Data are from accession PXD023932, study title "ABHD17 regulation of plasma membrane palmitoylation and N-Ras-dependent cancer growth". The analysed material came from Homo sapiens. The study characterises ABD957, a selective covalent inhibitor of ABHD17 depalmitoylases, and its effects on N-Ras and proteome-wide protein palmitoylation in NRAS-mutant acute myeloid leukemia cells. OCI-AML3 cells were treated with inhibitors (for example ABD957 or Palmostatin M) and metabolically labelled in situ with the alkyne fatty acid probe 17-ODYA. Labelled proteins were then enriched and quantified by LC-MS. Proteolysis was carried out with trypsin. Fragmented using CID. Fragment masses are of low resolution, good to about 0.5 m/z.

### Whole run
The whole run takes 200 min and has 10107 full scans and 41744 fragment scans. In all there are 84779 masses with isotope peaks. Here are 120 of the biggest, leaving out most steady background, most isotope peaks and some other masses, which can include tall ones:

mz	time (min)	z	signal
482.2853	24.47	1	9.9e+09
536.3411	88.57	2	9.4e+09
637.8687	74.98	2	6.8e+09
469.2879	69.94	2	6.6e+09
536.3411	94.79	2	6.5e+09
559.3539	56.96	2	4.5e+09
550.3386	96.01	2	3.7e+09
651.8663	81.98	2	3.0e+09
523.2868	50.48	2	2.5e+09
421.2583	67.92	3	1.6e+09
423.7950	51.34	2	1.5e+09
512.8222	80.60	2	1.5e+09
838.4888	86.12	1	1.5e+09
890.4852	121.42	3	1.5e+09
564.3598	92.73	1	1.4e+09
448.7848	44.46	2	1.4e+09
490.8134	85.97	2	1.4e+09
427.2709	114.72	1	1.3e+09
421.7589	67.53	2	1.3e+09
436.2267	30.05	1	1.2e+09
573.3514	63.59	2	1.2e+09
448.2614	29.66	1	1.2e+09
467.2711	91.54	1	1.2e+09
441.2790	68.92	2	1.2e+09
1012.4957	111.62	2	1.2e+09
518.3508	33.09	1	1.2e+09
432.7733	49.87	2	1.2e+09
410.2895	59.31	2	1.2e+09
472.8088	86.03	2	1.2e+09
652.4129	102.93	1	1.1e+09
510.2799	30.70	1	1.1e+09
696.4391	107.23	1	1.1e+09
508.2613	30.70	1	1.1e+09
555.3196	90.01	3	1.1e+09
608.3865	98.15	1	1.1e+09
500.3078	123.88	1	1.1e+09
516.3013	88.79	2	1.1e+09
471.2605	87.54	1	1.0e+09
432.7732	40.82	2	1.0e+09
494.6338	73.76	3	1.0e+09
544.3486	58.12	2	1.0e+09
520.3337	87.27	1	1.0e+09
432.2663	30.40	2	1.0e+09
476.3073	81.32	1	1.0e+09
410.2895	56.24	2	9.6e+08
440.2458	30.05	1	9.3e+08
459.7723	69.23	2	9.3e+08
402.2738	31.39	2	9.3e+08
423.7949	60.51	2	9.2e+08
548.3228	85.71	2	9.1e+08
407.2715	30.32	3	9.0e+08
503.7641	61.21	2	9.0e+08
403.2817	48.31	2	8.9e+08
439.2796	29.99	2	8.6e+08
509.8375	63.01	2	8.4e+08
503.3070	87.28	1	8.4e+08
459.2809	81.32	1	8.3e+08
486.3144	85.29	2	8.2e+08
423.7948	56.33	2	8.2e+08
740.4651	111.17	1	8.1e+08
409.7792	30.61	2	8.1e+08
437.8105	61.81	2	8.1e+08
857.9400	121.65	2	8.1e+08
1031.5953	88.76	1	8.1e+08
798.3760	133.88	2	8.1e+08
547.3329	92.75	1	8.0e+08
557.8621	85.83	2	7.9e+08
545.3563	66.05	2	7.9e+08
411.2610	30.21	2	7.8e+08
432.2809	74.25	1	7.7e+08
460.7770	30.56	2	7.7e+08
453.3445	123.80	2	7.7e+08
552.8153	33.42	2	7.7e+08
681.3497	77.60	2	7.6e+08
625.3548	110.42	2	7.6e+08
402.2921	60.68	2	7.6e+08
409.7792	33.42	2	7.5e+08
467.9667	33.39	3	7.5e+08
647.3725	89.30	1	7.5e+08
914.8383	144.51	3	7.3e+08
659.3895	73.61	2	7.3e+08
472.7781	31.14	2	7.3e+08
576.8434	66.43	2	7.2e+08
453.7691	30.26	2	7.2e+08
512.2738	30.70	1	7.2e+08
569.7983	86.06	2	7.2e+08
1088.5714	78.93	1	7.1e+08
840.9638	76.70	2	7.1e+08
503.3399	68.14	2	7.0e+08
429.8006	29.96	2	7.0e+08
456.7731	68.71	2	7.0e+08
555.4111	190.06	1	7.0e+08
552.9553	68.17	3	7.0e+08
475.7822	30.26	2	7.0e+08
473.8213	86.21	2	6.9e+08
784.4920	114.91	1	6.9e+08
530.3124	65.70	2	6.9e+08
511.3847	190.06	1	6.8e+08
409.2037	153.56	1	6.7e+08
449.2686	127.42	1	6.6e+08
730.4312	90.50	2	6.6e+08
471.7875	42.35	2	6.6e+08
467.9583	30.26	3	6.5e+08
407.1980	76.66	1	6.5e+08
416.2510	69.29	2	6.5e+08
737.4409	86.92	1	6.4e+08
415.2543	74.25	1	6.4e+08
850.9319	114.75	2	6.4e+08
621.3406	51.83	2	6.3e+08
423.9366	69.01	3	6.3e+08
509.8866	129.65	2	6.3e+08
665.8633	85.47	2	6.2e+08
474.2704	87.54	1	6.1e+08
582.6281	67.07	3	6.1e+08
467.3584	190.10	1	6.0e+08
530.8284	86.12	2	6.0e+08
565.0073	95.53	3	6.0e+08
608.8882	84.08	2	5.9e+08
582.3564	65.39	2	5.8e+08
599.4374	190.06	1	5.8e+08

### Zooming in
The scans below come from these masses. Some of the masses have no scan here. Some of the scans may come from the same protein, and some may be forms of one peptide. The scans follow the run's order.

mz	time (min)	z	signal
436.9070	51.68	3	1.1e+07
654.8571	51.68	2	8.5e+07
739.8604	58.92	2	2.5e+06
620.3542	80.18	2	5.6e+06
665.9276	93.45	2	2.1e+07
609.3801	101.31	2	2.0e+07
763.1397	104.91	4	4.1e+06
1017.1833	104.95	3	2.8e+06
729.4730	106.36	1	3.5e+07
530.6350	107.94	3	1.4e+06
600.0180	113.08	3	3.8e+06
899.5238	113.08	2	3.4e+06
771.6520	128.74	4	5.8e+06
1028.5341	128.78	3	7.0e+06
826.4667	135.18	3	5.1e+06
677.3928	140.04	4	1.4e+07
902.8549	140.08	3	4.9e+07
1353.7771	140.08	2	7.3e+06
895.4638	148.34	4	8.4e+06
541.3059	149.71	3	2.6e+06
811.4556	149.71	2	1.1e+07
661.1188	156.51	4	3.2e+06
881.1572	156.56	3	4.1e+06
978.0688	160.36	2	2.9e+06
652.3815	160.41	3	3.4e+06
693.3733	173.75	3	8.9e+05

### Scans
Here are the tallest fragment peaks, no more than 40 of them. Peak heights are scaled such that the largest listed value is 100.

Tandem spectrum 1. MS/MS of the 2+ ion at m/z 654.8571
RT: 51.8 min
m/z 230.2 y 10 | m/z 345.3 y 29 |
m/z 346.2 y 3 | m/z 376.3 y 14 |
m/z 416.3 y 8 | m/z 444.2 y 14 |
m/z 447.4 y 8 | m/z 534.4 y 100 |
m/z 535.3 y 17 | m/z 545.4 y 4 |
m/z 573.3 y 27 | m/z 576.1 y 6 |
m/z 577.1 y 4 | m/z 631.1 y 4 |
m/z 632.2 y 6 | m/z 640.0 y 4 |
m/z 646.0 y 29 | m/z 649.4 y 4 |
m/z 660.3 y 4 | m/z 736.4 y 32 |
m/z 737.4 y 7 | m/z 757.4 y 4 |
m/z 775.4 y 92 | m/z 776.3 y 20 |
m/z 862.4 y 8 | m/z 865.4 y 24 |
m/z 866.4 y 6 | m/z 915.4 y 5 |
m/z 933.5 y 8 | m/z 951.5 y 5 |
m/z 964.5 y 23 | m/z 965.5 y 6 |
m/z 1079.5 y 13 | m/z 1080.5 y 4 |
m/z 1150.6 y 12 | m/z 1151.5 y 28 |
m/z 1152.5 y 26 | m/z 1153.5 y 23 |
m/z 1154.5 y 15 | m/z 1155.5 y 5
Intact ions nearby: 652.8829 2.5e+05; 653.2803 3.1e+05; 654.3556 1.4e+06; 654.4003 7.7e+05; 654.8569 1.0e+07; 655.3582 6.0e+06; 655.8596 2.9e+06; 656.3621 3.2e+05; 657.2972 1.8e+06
Matched peaks:
y1: 376.3
y2: 447.4
y3: 534.4
y4: 649.4
y5: 736.4
y6: 865.4
y7: 964.5
b1: 345.3
b2: 444.2
b3: 573.3
b4: 660.3
b5: 775.4
b6: 862.4
b7: 933.5
b5-H2O: 757.4
b7-H2O: 915.4
a2: 416.3
a3: 545.4
precursor-H2O²⁺: 646.0
y3 M+1: 535.3
y5 M+1: 737.4
b5 M+1: 776.3
y6 M+1: 866.4
y7 M+1: 965.5
Best match: [+229.1629]-DVESDSAK[+229.1629] - 99%
From: Protein disulfide-isomerase (P4HB, P07237)

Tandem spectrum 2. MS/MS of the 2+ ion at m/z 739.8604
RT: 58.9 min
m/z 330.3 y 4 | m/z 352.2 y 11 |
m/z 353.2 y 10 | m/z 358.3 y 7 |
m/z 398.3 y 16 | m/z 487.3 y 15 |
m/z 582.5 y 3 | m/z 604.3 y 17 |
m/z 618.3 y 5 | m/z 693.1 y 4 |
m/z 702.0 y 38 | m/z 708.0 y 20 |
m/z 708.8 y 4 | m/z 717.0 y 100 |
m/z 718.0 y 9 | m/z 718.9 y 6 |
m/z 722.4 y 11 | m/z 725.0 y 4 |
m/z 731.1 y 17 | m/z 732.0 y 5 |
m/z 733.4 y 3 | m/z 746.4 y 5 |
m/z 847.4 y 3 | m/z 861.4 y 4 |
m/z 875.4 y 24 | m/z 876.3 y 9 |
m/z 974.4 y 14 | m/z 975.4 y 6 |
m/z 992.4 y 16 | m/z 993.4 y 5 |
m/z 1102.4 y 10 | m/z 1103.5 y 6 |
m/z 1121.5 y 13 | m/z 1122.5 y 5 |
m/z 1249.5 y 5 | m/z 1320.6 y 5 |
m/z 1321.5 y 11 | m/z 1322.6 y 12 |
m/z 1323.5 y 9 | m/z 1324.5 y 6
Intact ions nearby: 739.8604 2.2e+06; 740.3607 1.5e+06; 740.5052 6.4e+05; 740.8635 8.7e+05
Matched peaks:
y5: 604.3
y6: 733.4
y7: 861.4
y8: 992.4
y9: 1121.5
b1: 358.3
b2: 487.3
b3: 618.3
b4: 746.4
b5: 875.4
b6: 974.4
b7: 1102.4
a1: 330.3
a5: 847.4
precursor-H2O²⁺: 731.1
b5 M+1: 876.3
y8 M+1: 993.4
y9 M+1: 1122.5
Best match: [+229.1629]-QEMQEVQS[+27.9949]SR - 45%; or [+229.1629]-QEMQEVQSS[+27.9949]R - 45%
The site of the modification is ambiguous.
From: Heterogeneous nuclear ribonucleoproteins A2/B1 (HNRNPA2B1, P22626)

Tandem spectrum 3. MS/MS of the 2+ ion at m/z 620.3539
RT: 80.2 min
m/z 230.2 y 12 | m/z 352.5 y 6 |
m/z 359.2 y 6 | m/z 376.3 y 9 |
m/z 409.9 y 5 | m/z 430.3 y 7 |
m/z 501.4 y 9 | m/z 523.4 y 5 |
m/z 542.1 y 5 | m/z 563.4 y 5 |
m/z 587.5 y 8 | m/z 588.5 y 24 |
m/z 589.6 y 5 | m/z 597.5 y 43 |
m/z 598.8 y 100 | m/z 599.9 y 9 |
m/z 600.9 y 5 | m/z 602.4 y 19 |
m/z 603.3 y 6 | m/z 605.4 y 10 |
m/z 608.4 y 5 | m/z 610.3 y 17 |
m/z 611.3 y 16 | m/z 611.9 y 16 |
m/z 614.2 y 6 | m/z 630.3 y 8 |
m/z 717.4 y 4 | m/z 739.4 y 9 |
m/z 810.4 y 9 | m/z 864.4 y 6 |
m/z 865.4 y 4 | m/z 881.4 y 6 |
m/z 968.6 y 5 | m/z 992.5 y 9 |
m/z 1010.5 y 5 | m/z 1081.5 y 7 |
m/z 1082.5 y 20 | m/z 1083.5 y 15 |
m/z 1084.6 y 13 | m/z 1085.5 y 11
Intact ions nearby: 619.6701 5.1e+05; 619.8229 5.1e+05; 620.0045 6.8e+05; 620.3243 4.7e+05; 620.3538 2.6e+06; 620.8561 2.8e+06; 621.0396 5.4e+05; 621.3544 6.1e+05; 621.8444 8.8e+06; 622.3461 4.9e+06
Matched peaks:
y1: 376.3
y2: 523.4
y3: 610.3
y4: 739.4
y5: 810.4
y6: 881.4
b2: 430.3
b3: 501.4
b4: 630.3
b5: 717.4
a4: 602.4
Best match: [+229.1629]-T[+27.9949]AAESFK[+229.1629] - 90%
From: Protein disulfide-isomerase (P4HB, P07237)

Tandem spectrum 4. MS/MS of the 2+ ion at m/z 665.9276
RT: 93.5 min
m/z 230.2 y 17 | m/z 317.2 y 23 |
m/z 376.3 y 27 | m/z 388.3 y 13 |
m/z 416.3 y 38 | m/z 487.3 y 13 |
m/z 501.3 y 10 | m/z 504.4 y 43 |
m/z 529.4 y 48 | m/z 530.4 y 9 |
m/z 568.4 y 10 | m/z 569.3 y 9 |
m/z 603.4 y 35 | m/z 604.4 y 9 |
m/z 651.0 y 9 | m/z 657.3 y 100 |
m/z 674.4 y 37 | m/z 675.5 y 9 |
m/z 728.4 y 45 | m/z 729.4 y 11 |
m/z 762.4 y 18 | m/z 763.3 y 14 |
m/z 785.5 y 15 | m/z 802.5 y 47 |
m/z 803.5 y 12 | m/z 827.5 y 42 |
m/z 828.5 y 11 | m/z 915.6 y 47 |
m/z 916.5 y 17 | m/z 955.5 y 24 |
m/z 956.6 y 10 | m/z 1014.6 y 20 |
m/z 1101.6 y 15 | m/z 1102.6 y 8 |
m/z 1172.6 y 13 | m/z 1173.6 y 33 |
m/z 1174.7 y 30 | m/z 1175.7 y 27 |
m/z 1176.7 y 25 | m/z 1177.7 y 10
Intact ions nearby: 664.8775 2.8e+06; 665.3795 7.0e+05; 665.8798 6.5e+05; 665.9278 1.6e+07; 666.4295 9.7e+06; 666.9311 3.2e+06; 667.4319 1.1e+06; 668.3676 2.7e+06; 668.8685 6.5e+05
Matched peaks:
y1: 376.3
y2: 504.4
y3: 603.4
y4: 674.4
y5: 802.5
y6: 915.6
y7: 1014.6
b1: 317.2
b2: 416.3
b3: 529.4
b5: 728.4
b6: 827.5
b7: 955.5
y2-NH3: 487.3
y5-NH3: 785.5
a2: 388.3
a3: 501.3
b3 M+1: 530.4
y3 M+1: 604.4
y4 M+1: 675.5
b5 M+1: 729.4
y5 M+1: 803.5
b6 M+1: 828.5
y6 M+1: 916.5
b7 M+1: 956.6
Best match: [+229.1629]-SVLQAVQK[+229.1629] - 50%; or [+229.1629]-SVIQAVQK[+229.1629] - 50%
The sequence fits with Ile and with Leu.
From: Reticulon-3 (RTN3, O95197) (or a close relative)

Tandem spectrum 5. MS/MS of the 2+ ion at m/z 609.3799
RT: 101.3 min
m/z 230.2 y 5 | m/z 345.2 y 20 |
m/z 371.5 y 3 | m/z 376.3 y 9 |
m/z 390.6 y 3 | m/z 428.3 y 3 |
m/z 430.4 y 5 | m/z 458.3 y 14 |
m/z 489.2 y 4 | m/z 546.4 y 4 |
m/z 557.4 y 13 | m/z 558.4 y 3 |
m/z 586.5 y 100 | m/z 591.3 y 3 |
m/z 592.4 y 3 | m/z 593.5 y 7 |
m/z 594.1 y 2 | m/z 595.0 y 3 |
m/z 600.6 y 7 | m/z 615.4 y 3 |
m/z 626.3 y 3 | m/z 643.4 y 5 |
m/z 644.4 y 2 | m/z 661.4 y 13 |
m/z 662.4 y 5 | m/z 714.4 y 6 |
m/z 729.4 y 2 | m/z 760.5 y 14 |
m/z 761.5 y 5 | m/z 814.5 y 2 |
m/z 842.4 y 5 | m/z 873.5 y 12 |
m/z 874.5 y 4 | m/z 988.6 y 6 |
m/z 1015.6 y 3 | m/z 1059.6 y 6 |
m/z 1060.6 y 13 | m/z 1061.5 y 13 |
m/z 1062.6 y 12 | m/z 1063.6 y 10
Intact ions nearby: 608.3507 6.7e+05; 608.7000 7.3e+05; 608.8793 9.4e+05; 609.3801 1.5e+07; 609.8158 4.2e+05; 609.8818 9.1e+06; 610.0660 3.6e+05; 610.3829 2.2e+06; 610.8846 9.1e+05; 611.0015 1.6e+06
Matched peaks:
y1: 376.3
y2: 489.2
y3: 546.4
y4: 661.4
y5: 760.5
y6: 873.5
b1: 345.2
b2: 458.3
b3: 557.4
b5: 729.4
b6: 842.4
y4-H2O: 643.4
a2: 430.4
a6: 814.5
b3 M+1: 558.4
y4 M+1: 662.4
y5 M+1: 761.5
y6 M+1: 874.5
Best match: [+229.1629]-DIVS[+27.9949]GLK[+229.1629] - 85%
From: Rho GDP-dissociation inhibitor 2 (ARHGDIB, P52566) (or a close relative)

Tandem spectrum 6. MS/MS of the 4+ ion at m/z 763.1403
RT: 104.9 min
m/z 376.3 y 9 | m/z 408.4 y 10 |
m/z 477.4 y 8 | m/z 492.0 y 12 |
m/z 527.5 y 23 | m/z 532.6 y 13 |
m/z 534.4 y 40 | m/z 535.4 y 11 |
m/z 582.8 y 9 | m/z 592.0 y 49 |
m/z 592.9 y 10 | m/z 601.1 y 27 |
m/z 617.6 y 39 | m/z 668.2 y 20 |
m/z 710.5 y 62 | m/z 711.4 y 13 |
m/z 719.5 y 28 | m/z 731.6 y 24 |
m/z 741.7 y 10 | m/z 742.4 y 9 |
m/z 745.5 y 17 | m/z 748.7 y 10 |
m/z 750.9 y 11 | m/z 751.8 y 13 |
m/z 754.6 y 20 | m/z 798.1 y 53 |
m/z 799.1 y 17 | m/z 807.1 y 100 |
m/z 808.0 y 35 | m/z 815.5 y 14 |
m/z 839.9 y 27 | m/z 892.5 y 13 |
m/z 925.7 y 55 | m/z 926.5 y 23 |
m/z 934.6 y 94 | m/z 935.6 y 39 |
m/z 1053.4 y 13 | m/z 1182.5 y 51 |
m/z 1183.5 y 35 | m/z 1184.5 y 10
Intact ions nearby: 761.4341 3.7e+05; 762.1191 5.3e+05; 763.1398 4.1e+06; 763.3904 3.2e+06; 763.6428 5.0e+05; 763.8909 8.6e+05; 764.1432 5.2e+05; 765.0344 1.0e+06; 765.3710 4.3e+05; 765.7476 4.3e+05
Matched peaks:
y1: 376.3
y2: 477.4
y3: 534.4
y6: 815.5
y6²⁺: 408.4
y10²⁺: 601.1
y16²⁺: 807.1
y19²⁺: 934.6
b8²⁺: 492.0
b9: 1053.4
b9²⁺: 527.5
b10: 1182.5
b10²⁺: 592.0
b13²⁺: 719.5
b19²⁺ or b7: 925.7
y3 M+1: 535.4
b10 M+1: 1183.5
Best match: [+229.1629]-SISSSSFGAEPSAPGGGGSPGAC[+57.0215]PALGTK[+229.1629] - 90%
From: Reticulon-3 (RTN3, O95197)

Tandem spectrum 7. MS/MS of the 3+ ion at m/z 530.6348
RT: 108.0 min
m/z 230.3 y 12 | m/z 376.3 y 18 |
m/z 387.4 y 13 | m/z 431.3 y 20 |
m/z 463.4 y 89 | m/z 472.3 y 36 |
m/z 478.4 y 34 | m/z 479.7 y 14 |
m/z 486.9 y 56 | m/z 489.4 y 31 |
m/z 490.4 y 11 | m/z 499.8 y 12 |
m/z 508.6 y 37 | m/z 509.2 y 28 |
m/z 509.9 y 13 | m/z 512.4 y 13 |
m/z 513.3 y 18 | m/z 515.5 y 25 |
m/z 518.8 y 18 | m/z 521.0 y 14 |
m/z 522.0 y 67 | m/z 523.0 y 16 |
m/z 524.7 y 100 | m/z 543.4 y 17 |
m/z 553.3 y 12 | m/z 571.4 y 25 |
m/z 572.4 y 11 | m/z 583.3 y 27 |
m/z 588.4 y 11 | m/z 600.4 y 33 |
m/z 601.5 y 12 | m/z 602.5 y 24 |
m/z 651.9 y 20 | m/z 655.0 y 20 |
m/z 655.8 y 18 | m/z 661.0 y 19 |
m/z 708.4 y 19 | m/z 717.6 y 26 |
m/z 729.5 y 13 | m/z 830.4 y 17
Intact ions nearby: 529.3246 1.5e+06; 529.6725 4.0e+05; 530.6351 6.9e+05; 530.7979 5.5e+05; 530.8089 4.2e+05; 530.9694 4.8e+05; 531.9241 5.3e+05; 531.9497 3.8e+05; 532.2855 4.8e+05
Matched peaks:
y3: 387.4
y5: 543.4
y6: 600.4
y7: 729.5
y8: 830.4
b6²⁺: 431.3
b9²⁺: 553.3
b10²⁺: 602.5
b11²⁺: 651.9
b12²⁺: 708.4
b7-H2O²⁺: 486.9
y6 M+1: 601.5
Best match: [+229.1629]-LQSAMTEGGVVLR - 90%
From: Large ribosomal subunit protein uL18m (MRPL18, Q9H0U6)

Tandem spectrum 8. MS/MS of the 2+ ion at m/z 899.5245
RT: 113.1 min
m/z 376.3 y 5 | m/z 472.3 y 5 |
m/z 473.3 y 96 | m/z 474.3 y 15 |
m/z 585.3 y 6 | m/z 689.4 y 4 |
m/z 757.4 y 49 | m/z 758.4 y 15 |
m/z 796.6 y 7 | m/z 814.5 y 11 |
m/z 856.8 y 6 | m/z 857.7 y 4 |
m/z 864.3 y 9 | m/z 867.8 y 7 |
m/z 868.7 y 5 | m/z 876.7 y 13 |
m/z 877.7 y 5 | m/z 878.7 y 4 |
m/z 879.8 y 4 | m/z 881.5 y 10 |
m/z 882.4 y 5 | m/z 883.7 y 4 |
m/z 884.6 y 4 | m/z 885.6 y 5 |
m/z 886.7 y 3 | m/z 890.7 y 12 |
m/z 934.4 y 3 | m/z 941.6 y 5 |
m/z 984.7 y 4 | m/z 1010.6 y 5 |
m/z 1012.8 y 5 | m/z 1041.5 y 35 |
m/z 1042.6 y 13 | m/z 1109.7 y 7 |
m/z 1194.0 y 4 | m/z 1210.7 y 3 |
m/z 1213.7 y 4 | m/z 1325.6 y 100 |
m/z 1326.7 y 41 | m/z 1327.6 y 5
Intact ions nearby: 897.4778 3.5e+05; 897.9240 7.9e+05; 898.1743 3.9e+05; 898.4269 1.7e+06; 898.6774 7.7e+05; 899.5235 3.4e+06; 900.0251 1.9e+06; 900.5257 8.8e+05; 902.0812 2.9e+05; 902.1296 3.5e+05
Matched peaks:
y1: 376.3
y2: 473.3
y4: 689.4
y8: 1041.5
y10: 1213.7
b2: 472.3
b3: 585.3
b5: 757.4
b6: 814.5
b8: 1010.6
b9: 1109.7
b10: 1210.7
b11: 1325.6
precursor-H2O²⁺: 890.7
y2 M+1: 474.3
b5 M+1: 758.4
y8 M+1: 1042.6
Best match: [+229.1629]-T[+27.9949]LLGDGPVVTDPK[+229.1629] - 90%
From: Rho GDP-dissociation inhibitor 2 (ARHGDIB, P52566)

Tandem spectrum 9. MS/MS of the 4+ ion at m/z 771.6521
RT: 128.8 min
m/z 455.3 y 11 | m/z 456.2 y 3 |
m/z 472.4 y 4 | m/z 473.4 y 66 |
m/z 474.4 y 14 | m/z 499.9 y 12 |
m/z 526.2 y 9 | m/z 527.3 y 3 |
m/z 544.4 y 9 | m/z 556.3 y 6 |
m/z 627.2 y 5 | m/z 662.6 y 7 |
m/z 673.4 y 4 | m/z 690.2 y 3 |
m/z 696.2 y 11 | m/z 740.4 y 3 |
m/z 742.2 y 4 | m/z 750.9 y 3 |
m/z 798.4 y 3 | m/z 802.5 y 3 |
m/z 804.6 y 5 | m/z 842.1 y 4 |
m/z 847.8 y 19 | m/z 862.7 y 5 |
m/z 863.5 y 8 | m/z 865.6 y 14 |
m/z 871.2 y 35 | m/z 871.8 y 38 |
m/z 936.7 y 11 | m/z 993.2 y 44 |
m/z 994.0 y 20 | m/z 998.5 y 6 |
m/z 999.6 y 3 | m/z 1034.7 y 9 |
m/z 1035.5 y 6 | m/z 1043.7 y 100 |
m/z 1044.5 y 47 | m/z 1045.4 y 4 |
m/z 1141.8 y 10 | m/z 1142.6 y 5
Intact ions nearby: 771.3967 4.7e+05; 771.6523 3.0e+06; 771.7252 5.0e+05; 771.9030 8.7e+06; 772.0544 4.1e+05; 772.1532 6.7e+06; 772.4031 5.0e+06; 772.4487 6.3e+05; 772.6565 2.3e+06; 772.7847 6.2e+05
Matched peaks:
y2: 473.4
y3: 544.4
y4: 673.4
y5: 802.5
y7: 998.5
y7²⁺: 499.9
b12²⁺: 798.4
b14²⁺: 936.7
b15²⁺: 993.2
b16²⁺: 1043.7
b18²⁺: 1141.8
y2-H2O: 455.3
y3-H2O: 526.2
b16-H2O²⁺: 1034.7
y2-H2O M+1: 456.2
y2 M+1: 474.4
y7 M+1: 999.6
Best match: [+229.1629]-MVGSYGPRPEEYEFLTPVEEAPK[+229.1629] - 90%
From: Rho GDP-dissociation inhibitor 2 (ARHGDIB, P52566)

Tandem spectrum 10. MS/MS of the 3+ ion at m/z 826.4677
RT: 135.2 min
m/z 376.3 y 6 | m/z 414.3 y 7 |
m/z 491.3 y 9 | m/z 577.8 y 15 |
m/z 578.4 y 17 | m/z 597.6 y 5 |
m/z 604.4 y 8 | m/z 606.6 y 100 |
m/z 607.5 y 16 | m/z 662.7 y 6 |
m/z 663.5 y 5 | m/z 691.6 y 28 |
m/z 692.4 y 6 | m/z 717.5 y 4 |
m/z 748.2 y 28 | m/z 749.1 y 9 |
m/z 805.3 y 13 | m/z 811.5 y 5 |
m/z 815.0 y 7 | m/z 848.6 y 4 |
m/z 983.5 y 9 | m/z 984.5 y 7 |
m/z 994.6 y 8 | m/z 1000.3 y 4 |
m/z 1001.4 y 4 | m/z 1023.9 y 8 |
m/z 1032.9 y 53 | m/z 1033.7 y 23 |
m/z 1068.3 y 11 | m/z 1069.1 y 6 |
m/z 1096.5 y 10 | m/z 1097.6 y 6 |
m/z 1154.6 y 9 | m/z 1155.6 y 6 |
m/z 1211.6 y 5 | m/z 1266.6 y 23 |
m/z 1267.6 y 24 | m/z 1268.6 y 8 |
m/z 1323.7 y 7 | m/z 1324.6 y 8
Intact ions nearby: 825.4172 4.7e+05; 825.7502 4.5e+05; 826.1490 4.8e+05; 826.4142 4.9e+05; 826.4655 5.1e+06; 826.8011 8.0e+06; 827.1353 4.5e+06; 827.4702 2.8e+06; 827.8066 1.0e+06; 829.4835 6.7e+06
Matched peaks:
y1: 376.3
y2: 491.3
y3: 604.4
y4: 717.5
y9: 1154.6
y10: 1211.6
y10²⁺: 606.6
y11: 1324.6
y12²⁺: 691.6
y13²⁺: 748.2
y19²⁺: 1032.9
y20²⁺: 1068.3
b4: 414.3
b11: 1096.5
b13: 1266.6
b14: 1323.7
y9²⁺ or b12²⁺: 577.8
b10 or y7-NH3: 983.5
y19-H2O²⁺ or y19-NH3²⁺: 1023.9
b11 M+1: 1097.6
y9 M+1: 1155.6
Best match: TQIAPGSQTVLGIGPGPADLIDK[+229.1629] - 99%
From: Peptidyl-tRNA hydrolase 2, mitochondrial (PTRH2, Q9Y3E5)

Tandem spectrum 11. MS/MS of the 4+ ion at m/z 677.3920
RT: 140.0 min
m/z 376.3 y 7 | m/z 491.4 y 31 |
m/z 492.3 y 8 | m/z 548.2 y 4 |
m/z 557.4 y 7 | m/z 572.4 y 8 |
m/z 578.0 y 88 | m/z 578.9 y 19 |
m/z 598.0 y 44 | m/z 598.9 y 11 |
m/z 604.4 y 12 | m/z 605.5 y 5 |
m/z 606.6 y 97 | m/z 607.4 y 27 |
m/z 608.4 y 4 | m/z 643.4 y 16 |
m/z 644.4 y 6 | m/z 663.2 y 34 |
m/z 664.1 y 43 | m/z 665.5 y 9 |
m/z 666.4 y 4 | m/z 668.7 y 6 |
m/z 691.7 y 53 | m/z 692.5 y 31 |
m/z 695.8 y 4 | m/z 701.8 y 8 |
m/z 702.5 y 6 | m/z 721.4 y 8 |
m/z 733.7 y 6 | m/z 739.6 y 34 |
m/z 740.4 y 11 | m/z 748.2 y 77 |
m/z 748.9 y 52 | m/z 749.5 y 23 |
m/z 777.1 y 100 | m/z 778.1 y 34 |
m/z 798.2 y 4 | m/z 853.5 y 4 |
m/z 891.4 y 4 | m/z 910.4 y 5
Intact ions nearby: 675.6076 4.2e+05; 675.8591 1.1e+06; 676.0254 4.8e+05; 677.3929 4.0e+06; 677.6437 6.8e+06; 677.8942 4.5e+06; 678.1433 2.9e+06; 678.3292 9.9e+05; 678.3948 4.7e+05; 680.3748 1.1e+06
Relative to scan 10, this peptide measures about 229.16 Da heavier. Recurring here: that scan's y1, y2, y3, y10²⁺, y12²⁺ and y13²⁺. Moved by the same mass: that scan's b4 to 643.4.
Matched peaks:
y1: 376.3
y2: 491.4
y3: 604.4
y9²⁺: 578.0
y10²⁺: 606.6
y12²⁺: 691.7
y13²⁺: 748.2
b3: 572.4
b4: 643.4
b13²⁺: 748.9
b14²⁺: 777.1
y11²⁺ or b11²⁺: 663.2
y2 M+1: 492.3
y3 M+1: 605.5
b4 M+1: 644.4
Best match: [+229.1629]-TQIAPGSQTVLGIGPGPADLIDK[+229.1629] - 99%
From: Peptidyl-tRNA hydrolase 2, mitochondrial (PTRH2, Q9Y3E5)

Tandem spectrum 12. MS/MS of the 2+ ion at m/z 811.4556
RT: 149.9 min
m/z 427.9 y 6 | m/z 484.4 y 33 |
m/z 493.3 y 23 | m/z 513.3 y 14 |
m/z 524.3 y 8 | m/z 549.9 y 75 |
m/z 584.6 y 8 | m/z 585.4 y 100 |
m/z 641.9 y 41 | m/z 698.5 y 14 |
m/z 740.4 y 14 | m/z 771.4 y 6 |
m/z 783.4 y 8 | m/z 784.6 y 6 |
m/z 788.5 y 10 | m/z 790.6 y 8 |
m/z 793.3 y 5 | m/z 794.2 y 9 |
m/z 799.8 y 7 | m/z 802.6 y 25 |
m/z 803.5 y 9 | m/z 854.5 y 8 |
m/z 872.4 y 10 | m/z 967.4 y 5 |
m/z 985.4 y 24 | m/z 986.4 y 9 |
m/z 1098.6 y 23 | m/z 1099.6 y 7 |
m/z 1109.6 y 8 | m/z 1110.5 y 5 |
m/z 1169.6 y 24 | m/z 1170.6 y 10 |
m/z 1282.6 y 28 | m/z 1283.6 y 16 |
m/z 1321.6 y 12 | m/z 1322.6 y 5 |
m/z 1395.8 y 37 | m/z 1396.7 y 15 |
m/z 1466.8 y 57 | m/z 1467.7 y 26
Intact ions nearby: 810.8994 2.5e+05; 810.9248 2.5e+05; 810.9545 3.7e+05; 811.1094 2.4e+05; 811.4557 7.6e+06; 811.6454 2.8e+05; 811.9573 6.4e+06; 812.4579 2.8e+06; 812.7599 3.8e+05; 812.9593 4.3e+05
Matched peaks:
y5: 524.3
y10: 1109.6
y12: 1321.6
b3: 513.3
b5: 771.4
b6: 872.4
b7: 985.4
b8: 1098.6
b9: 1169.6
b10: 1282.6
b11: 1395.8
b12: 1466.8
b6-H2O: 854.5
b7-H2O: 967.4
precursor-H2O²⁺: 802.6
b7 M+1: 986.4
b8 M+1: 1099.6
y10 M+1: 1110.5
b9 M+1: 1170.6
b10 M+1: 1283.6
y12 M+1: 1322.6
b11 M+1: 1396.7
b12 M+1: 1467.7
Best match: [+229.1629]-APDEETLIALLAH - 99%
From: Peptidyl-tRNA hydrolase 2, mitochondrial (PTRH2, Q9Y3E5)

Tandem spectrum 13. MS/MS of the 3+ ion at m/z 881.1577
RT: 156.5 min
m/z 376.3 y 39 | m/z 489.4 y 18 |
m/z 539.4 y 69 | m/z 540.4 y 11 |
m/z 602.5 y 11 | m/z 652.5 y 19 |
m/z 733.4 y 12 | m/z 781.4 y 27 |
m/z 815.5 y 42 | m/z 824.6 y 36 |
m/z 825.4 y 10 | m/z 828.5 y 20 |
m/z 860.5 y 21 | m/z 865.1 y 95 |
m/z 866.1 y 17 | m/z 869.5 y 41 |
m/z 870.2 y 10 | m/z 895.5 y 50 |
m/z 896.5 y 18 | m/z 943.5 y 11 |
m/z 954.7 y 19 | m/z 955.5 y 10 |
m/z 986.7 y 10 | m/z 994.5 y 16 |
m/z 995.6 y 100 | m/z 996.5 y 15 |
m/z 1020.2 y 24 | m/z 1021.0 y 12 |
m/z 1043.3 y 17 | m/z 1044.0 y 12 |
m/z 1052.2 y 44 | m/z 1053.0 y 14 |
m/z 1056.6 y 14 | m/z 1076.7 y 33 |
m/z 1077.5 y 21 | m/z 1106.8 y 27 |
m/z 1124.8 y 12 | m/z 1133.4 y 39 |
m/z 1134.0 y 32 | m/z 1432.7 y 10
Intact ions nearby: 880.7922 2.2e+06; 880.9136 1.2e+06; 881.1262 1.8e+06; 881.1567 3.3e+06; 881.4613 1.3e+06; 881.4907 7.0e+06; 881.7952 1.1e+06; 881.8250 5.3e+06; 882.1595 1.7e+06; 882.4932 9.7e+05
Matched peaks:
y1: 376.3
y2: 539.4
y3: 652.5
y4: 781.4
y5: 895.5
y6: 994.5
b6: 828.5
b7: 943.5
b8: 1056.6
b11: 1432.7
b13²⁺: 824.6
b16²⁺: 995.6
b17²⁺: 1052.2
b18²⁺: 1133.4
b13-H2O²⁺: 815.5
b14-H2O²⁺: 865.1
b16-H2O²⁺: 986.7
b17-H2O²⁺: 1043.3
b18-H2O²⁺: 1124.8
y2 M+1: 540.4
y5 M+1: 896.5
Best match: [+229.1629]-TTVLLADINDFNTVNEIYK[+229.1629] - 99%
From: 2-iminobutanoate/2-iminopropanoate deaminase (RIDA, P52758)

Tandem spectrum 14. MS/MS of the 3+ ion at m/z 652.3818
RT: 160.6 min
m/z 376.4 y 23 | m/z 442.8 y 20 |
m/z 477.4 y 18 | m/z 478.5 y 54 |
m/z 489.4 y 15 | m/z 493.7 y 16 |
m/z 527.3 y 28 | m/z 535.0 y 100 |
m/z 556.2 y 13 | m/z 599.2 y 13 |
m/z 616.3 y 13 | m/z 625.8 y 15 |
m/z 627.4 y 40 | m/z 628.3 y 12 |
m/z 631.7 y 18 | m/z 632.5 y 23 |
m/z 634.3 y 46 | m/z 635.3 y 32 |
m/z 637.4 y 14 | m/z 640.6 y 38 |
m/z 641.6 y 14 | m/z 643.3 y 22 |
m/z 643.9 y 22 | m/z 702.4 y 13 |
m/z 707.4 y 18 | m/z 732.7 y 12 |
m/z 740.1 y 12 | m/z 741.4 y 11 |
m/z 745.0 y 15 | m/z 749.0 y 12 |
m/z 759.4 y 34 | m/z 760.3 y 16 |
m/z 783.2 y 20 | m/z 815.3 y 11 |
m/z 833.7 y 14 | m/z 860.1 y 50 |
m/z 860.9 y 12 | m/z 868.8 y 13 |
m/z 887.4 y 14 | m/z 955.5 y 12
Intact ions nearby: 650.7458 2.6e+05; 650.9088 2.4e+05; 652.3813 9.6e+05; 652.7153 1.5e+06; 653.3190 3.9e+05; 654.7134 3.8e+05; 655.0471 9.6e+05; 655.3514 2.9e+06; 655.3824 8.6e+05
Matched peaks:
y7: 702.4
y8: 759.4
y9: 887.4
b7: 955.5
b7²⁺: 478.5
b8²⁺: 535.0
b9²⁺: 599.2
b10²⁺: 627.4
b12²⁺: 732.7
b13²⁺: 783.2
b14²⁺: 833.7
b15-H2O²⁺: 860.1
y8 M+1: 760.3
Best match: [+229.1629]-IEIEAVAIQGPLTTASL - 90%
From: 2-iminobutanoate/2-iminopropanoate deaminase (RIDA, P52758)

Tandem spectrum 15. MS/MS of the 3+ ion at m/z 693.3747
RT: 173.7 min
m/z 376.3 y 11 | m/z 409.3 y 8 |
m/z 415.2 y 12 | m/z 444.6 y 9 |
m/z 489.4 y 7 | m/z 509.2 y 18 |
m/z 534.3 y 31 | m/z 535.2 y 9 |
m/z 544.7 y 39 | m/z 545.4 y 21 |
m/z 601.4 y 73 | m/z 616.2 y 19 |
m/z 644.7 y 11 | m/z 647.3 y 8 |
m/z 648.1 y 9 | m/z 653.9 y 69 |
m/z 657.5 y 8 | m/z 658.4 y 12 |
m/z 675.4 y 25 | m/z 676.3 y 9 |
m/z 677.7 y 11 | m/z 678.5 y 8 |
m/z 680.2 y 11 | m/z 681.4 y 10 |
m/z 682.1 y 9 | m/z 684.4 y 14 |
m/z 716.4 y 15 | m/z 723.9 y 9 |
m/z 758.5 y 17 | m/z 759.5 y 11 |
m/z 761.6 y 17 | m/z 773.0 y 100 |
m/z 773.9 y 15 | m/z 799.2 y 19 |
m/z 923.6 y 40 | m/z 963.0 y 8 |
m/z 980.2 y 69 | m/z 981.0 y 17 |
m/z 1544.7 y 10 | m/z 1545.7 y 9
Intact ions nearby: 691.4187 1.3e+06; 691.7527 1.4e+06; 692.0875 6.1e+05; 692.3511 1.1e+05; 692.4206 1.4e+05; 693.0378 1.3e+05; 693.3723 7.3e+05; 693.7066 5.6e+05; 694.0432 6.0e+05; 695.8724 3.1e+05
Matched peaks:
y5: 534.3
y6: 647.3
b5²⁺: 409.3
b7²⁺: 509.2
b8²⁺: 544.7
b9²⁺: 601.4
b11²⁺: 716.4
b12: 1544.7
b12²⁺: 773.0
b15²⁺: 923.6
b16²⁺: 980.2
y5 M+1: 535.2
b12 M+1: 1545.7
Best match: [+229.1629]-QFLQAAEAIDDIPFGIT - 60%
From: Protein disulfide-isomerase (P4HB, P07237), if the peptide is right

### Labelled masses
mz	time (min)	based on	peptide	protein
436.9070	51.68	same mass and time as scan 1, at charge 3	[+229.1629]-DVESDSAK[+229.1629]	P4HB
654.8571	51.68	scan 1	[+229.1629]-DVESDSAK[+229.1629]	P4HB
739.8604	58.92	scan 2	[+229.1629]-QEMQEVQS[+27.9949]SR (site uncertain)	HNRNPA2B1
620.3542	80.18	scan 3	[+229.1629]-T[+27.9949]AAESFK[+229.1629]	P4HB
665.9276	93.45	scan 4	[+229.1629]-SVLQAVQK[+229.1629] (I or L uncertain)	RTN3 (or a close relative)
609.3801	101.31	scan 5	[+229.1629]-DIVS[+27.9949]GLK[+229.1629]	ARHGDIB (or a close relative)
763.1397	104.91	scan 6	[+229.1629]-SISSSSFGAEPSAPGGGGSPGAC[+57.0215]PALGTK[+229.1629]	RTN3
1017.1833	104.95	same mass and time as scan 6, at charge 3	[+229.1629]-SISSSSFGAEPSAPGGGGSPGAC[+57.0215]PALGTK[+229.1629]	RTN3
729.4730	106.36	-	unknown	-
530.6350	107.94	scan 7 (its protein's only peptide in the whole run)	[+229.1629]-LQSAMTEGGVVLR	MRPL18 (rests on one peptide)
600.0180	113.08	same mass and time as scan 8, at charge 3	[+229.1629]-T[+27.9949]LLGDGPVVTDPK[+229.1629]	ARHGDIB
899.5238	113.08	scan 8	[+229.1629]-T[+27.9949]LLGDGPVVTDPK[+229.1629]	ARHGDIB
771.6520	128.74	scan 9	[+229.1629]-MVGSYGPRPEEYEFLTPVEEAPK[+229.1629]	ARHGDIB
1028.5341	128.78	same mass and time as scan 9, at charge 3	[+229.1629]-MVGSYGPRPEEYEFLTPVEEAPK[+229.1629]	ARHGDIB
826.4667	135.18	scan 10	TQIAPGSQTVLGIGPGPADLIDK[+229.1629]	PTRH2
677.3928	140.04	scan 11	[+229.1629]-TQIAPGSQTVLGIGPGPADLIDK[+229.1629]	PTRH2
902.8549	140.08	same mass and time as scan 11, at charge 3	[+229.1629]-TQIAPGSQTVLGIGPGPADLIDK[+229.1629]	PTRH2
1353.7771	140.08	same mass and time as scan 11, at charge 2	[+229.1629]-TQIAPGSQTVLGIGPGPADLIDK[+229.1629]	PTRH2
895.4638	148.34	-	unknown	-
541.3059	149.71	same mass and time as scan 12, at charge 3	[+229.1629]-APDEETLIALLAH	PTRH2
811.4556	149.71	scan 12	[+229.1629]-APDEETLIALLAH	PTRH2
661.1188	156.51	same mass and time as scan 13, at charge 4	[+229.1629]-TTVLLADINDFNTVNEIYK[+229.1629]	RIDA
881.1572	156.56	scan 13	[+229.1629]-TTVLLADINDFNTVNEIYK[+229.1629]	RIDA
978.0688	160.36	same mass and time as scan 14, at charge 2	[+229.1629]-IEIEAVAIQGPLTTASL	RIDA
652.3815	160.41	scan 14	[+229.1629]-IEIEAVAIQGPLTTASL	RIDA
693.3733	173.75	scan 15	[+229.1629]-QFLQAAEAIDDIPFGIT (uncertain)	P4HB, if the peptide is right

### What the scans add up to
- Scans 1 and 3: 2 peptides of Protein disulfide-isomerase (P4HB, P07237). These scans cover residues 163-170 and 277-283 of its 508 residues. Scan 15 may belong here too.
- Scans 4 and 6: 2 peptides of Reticulon-3 (RTN3, O95197). These scans cover residues 12-40 and 898-905 of its 1032 residues. 1 of the peptides could also come from a close relative.
- Scans 5, 8 and 9: 3 peptides of Rho GDP-dissociation inhibitor 2 (ARHGDIB, P52566). These scans cover residues 51-63, 118-124 and 142-164 of its 201 residues. 1 of the peptides could also come from a close relative.
- Scans 10, 11 and 12: 2 peptides of Peptidyl-tRNA hydrolase 2, mitochondrial (PTRH2, Q9Y3E5). These scans cover residues 120-132 and 149-171 of its 179 residues.
- Scans 13 and 14: 2 peptides of 2-iminobutanoate/2-iminopropanoate deaminase (RIDA, P52758). These scans cover residues 79-97 and 121-137 of its 137 residues.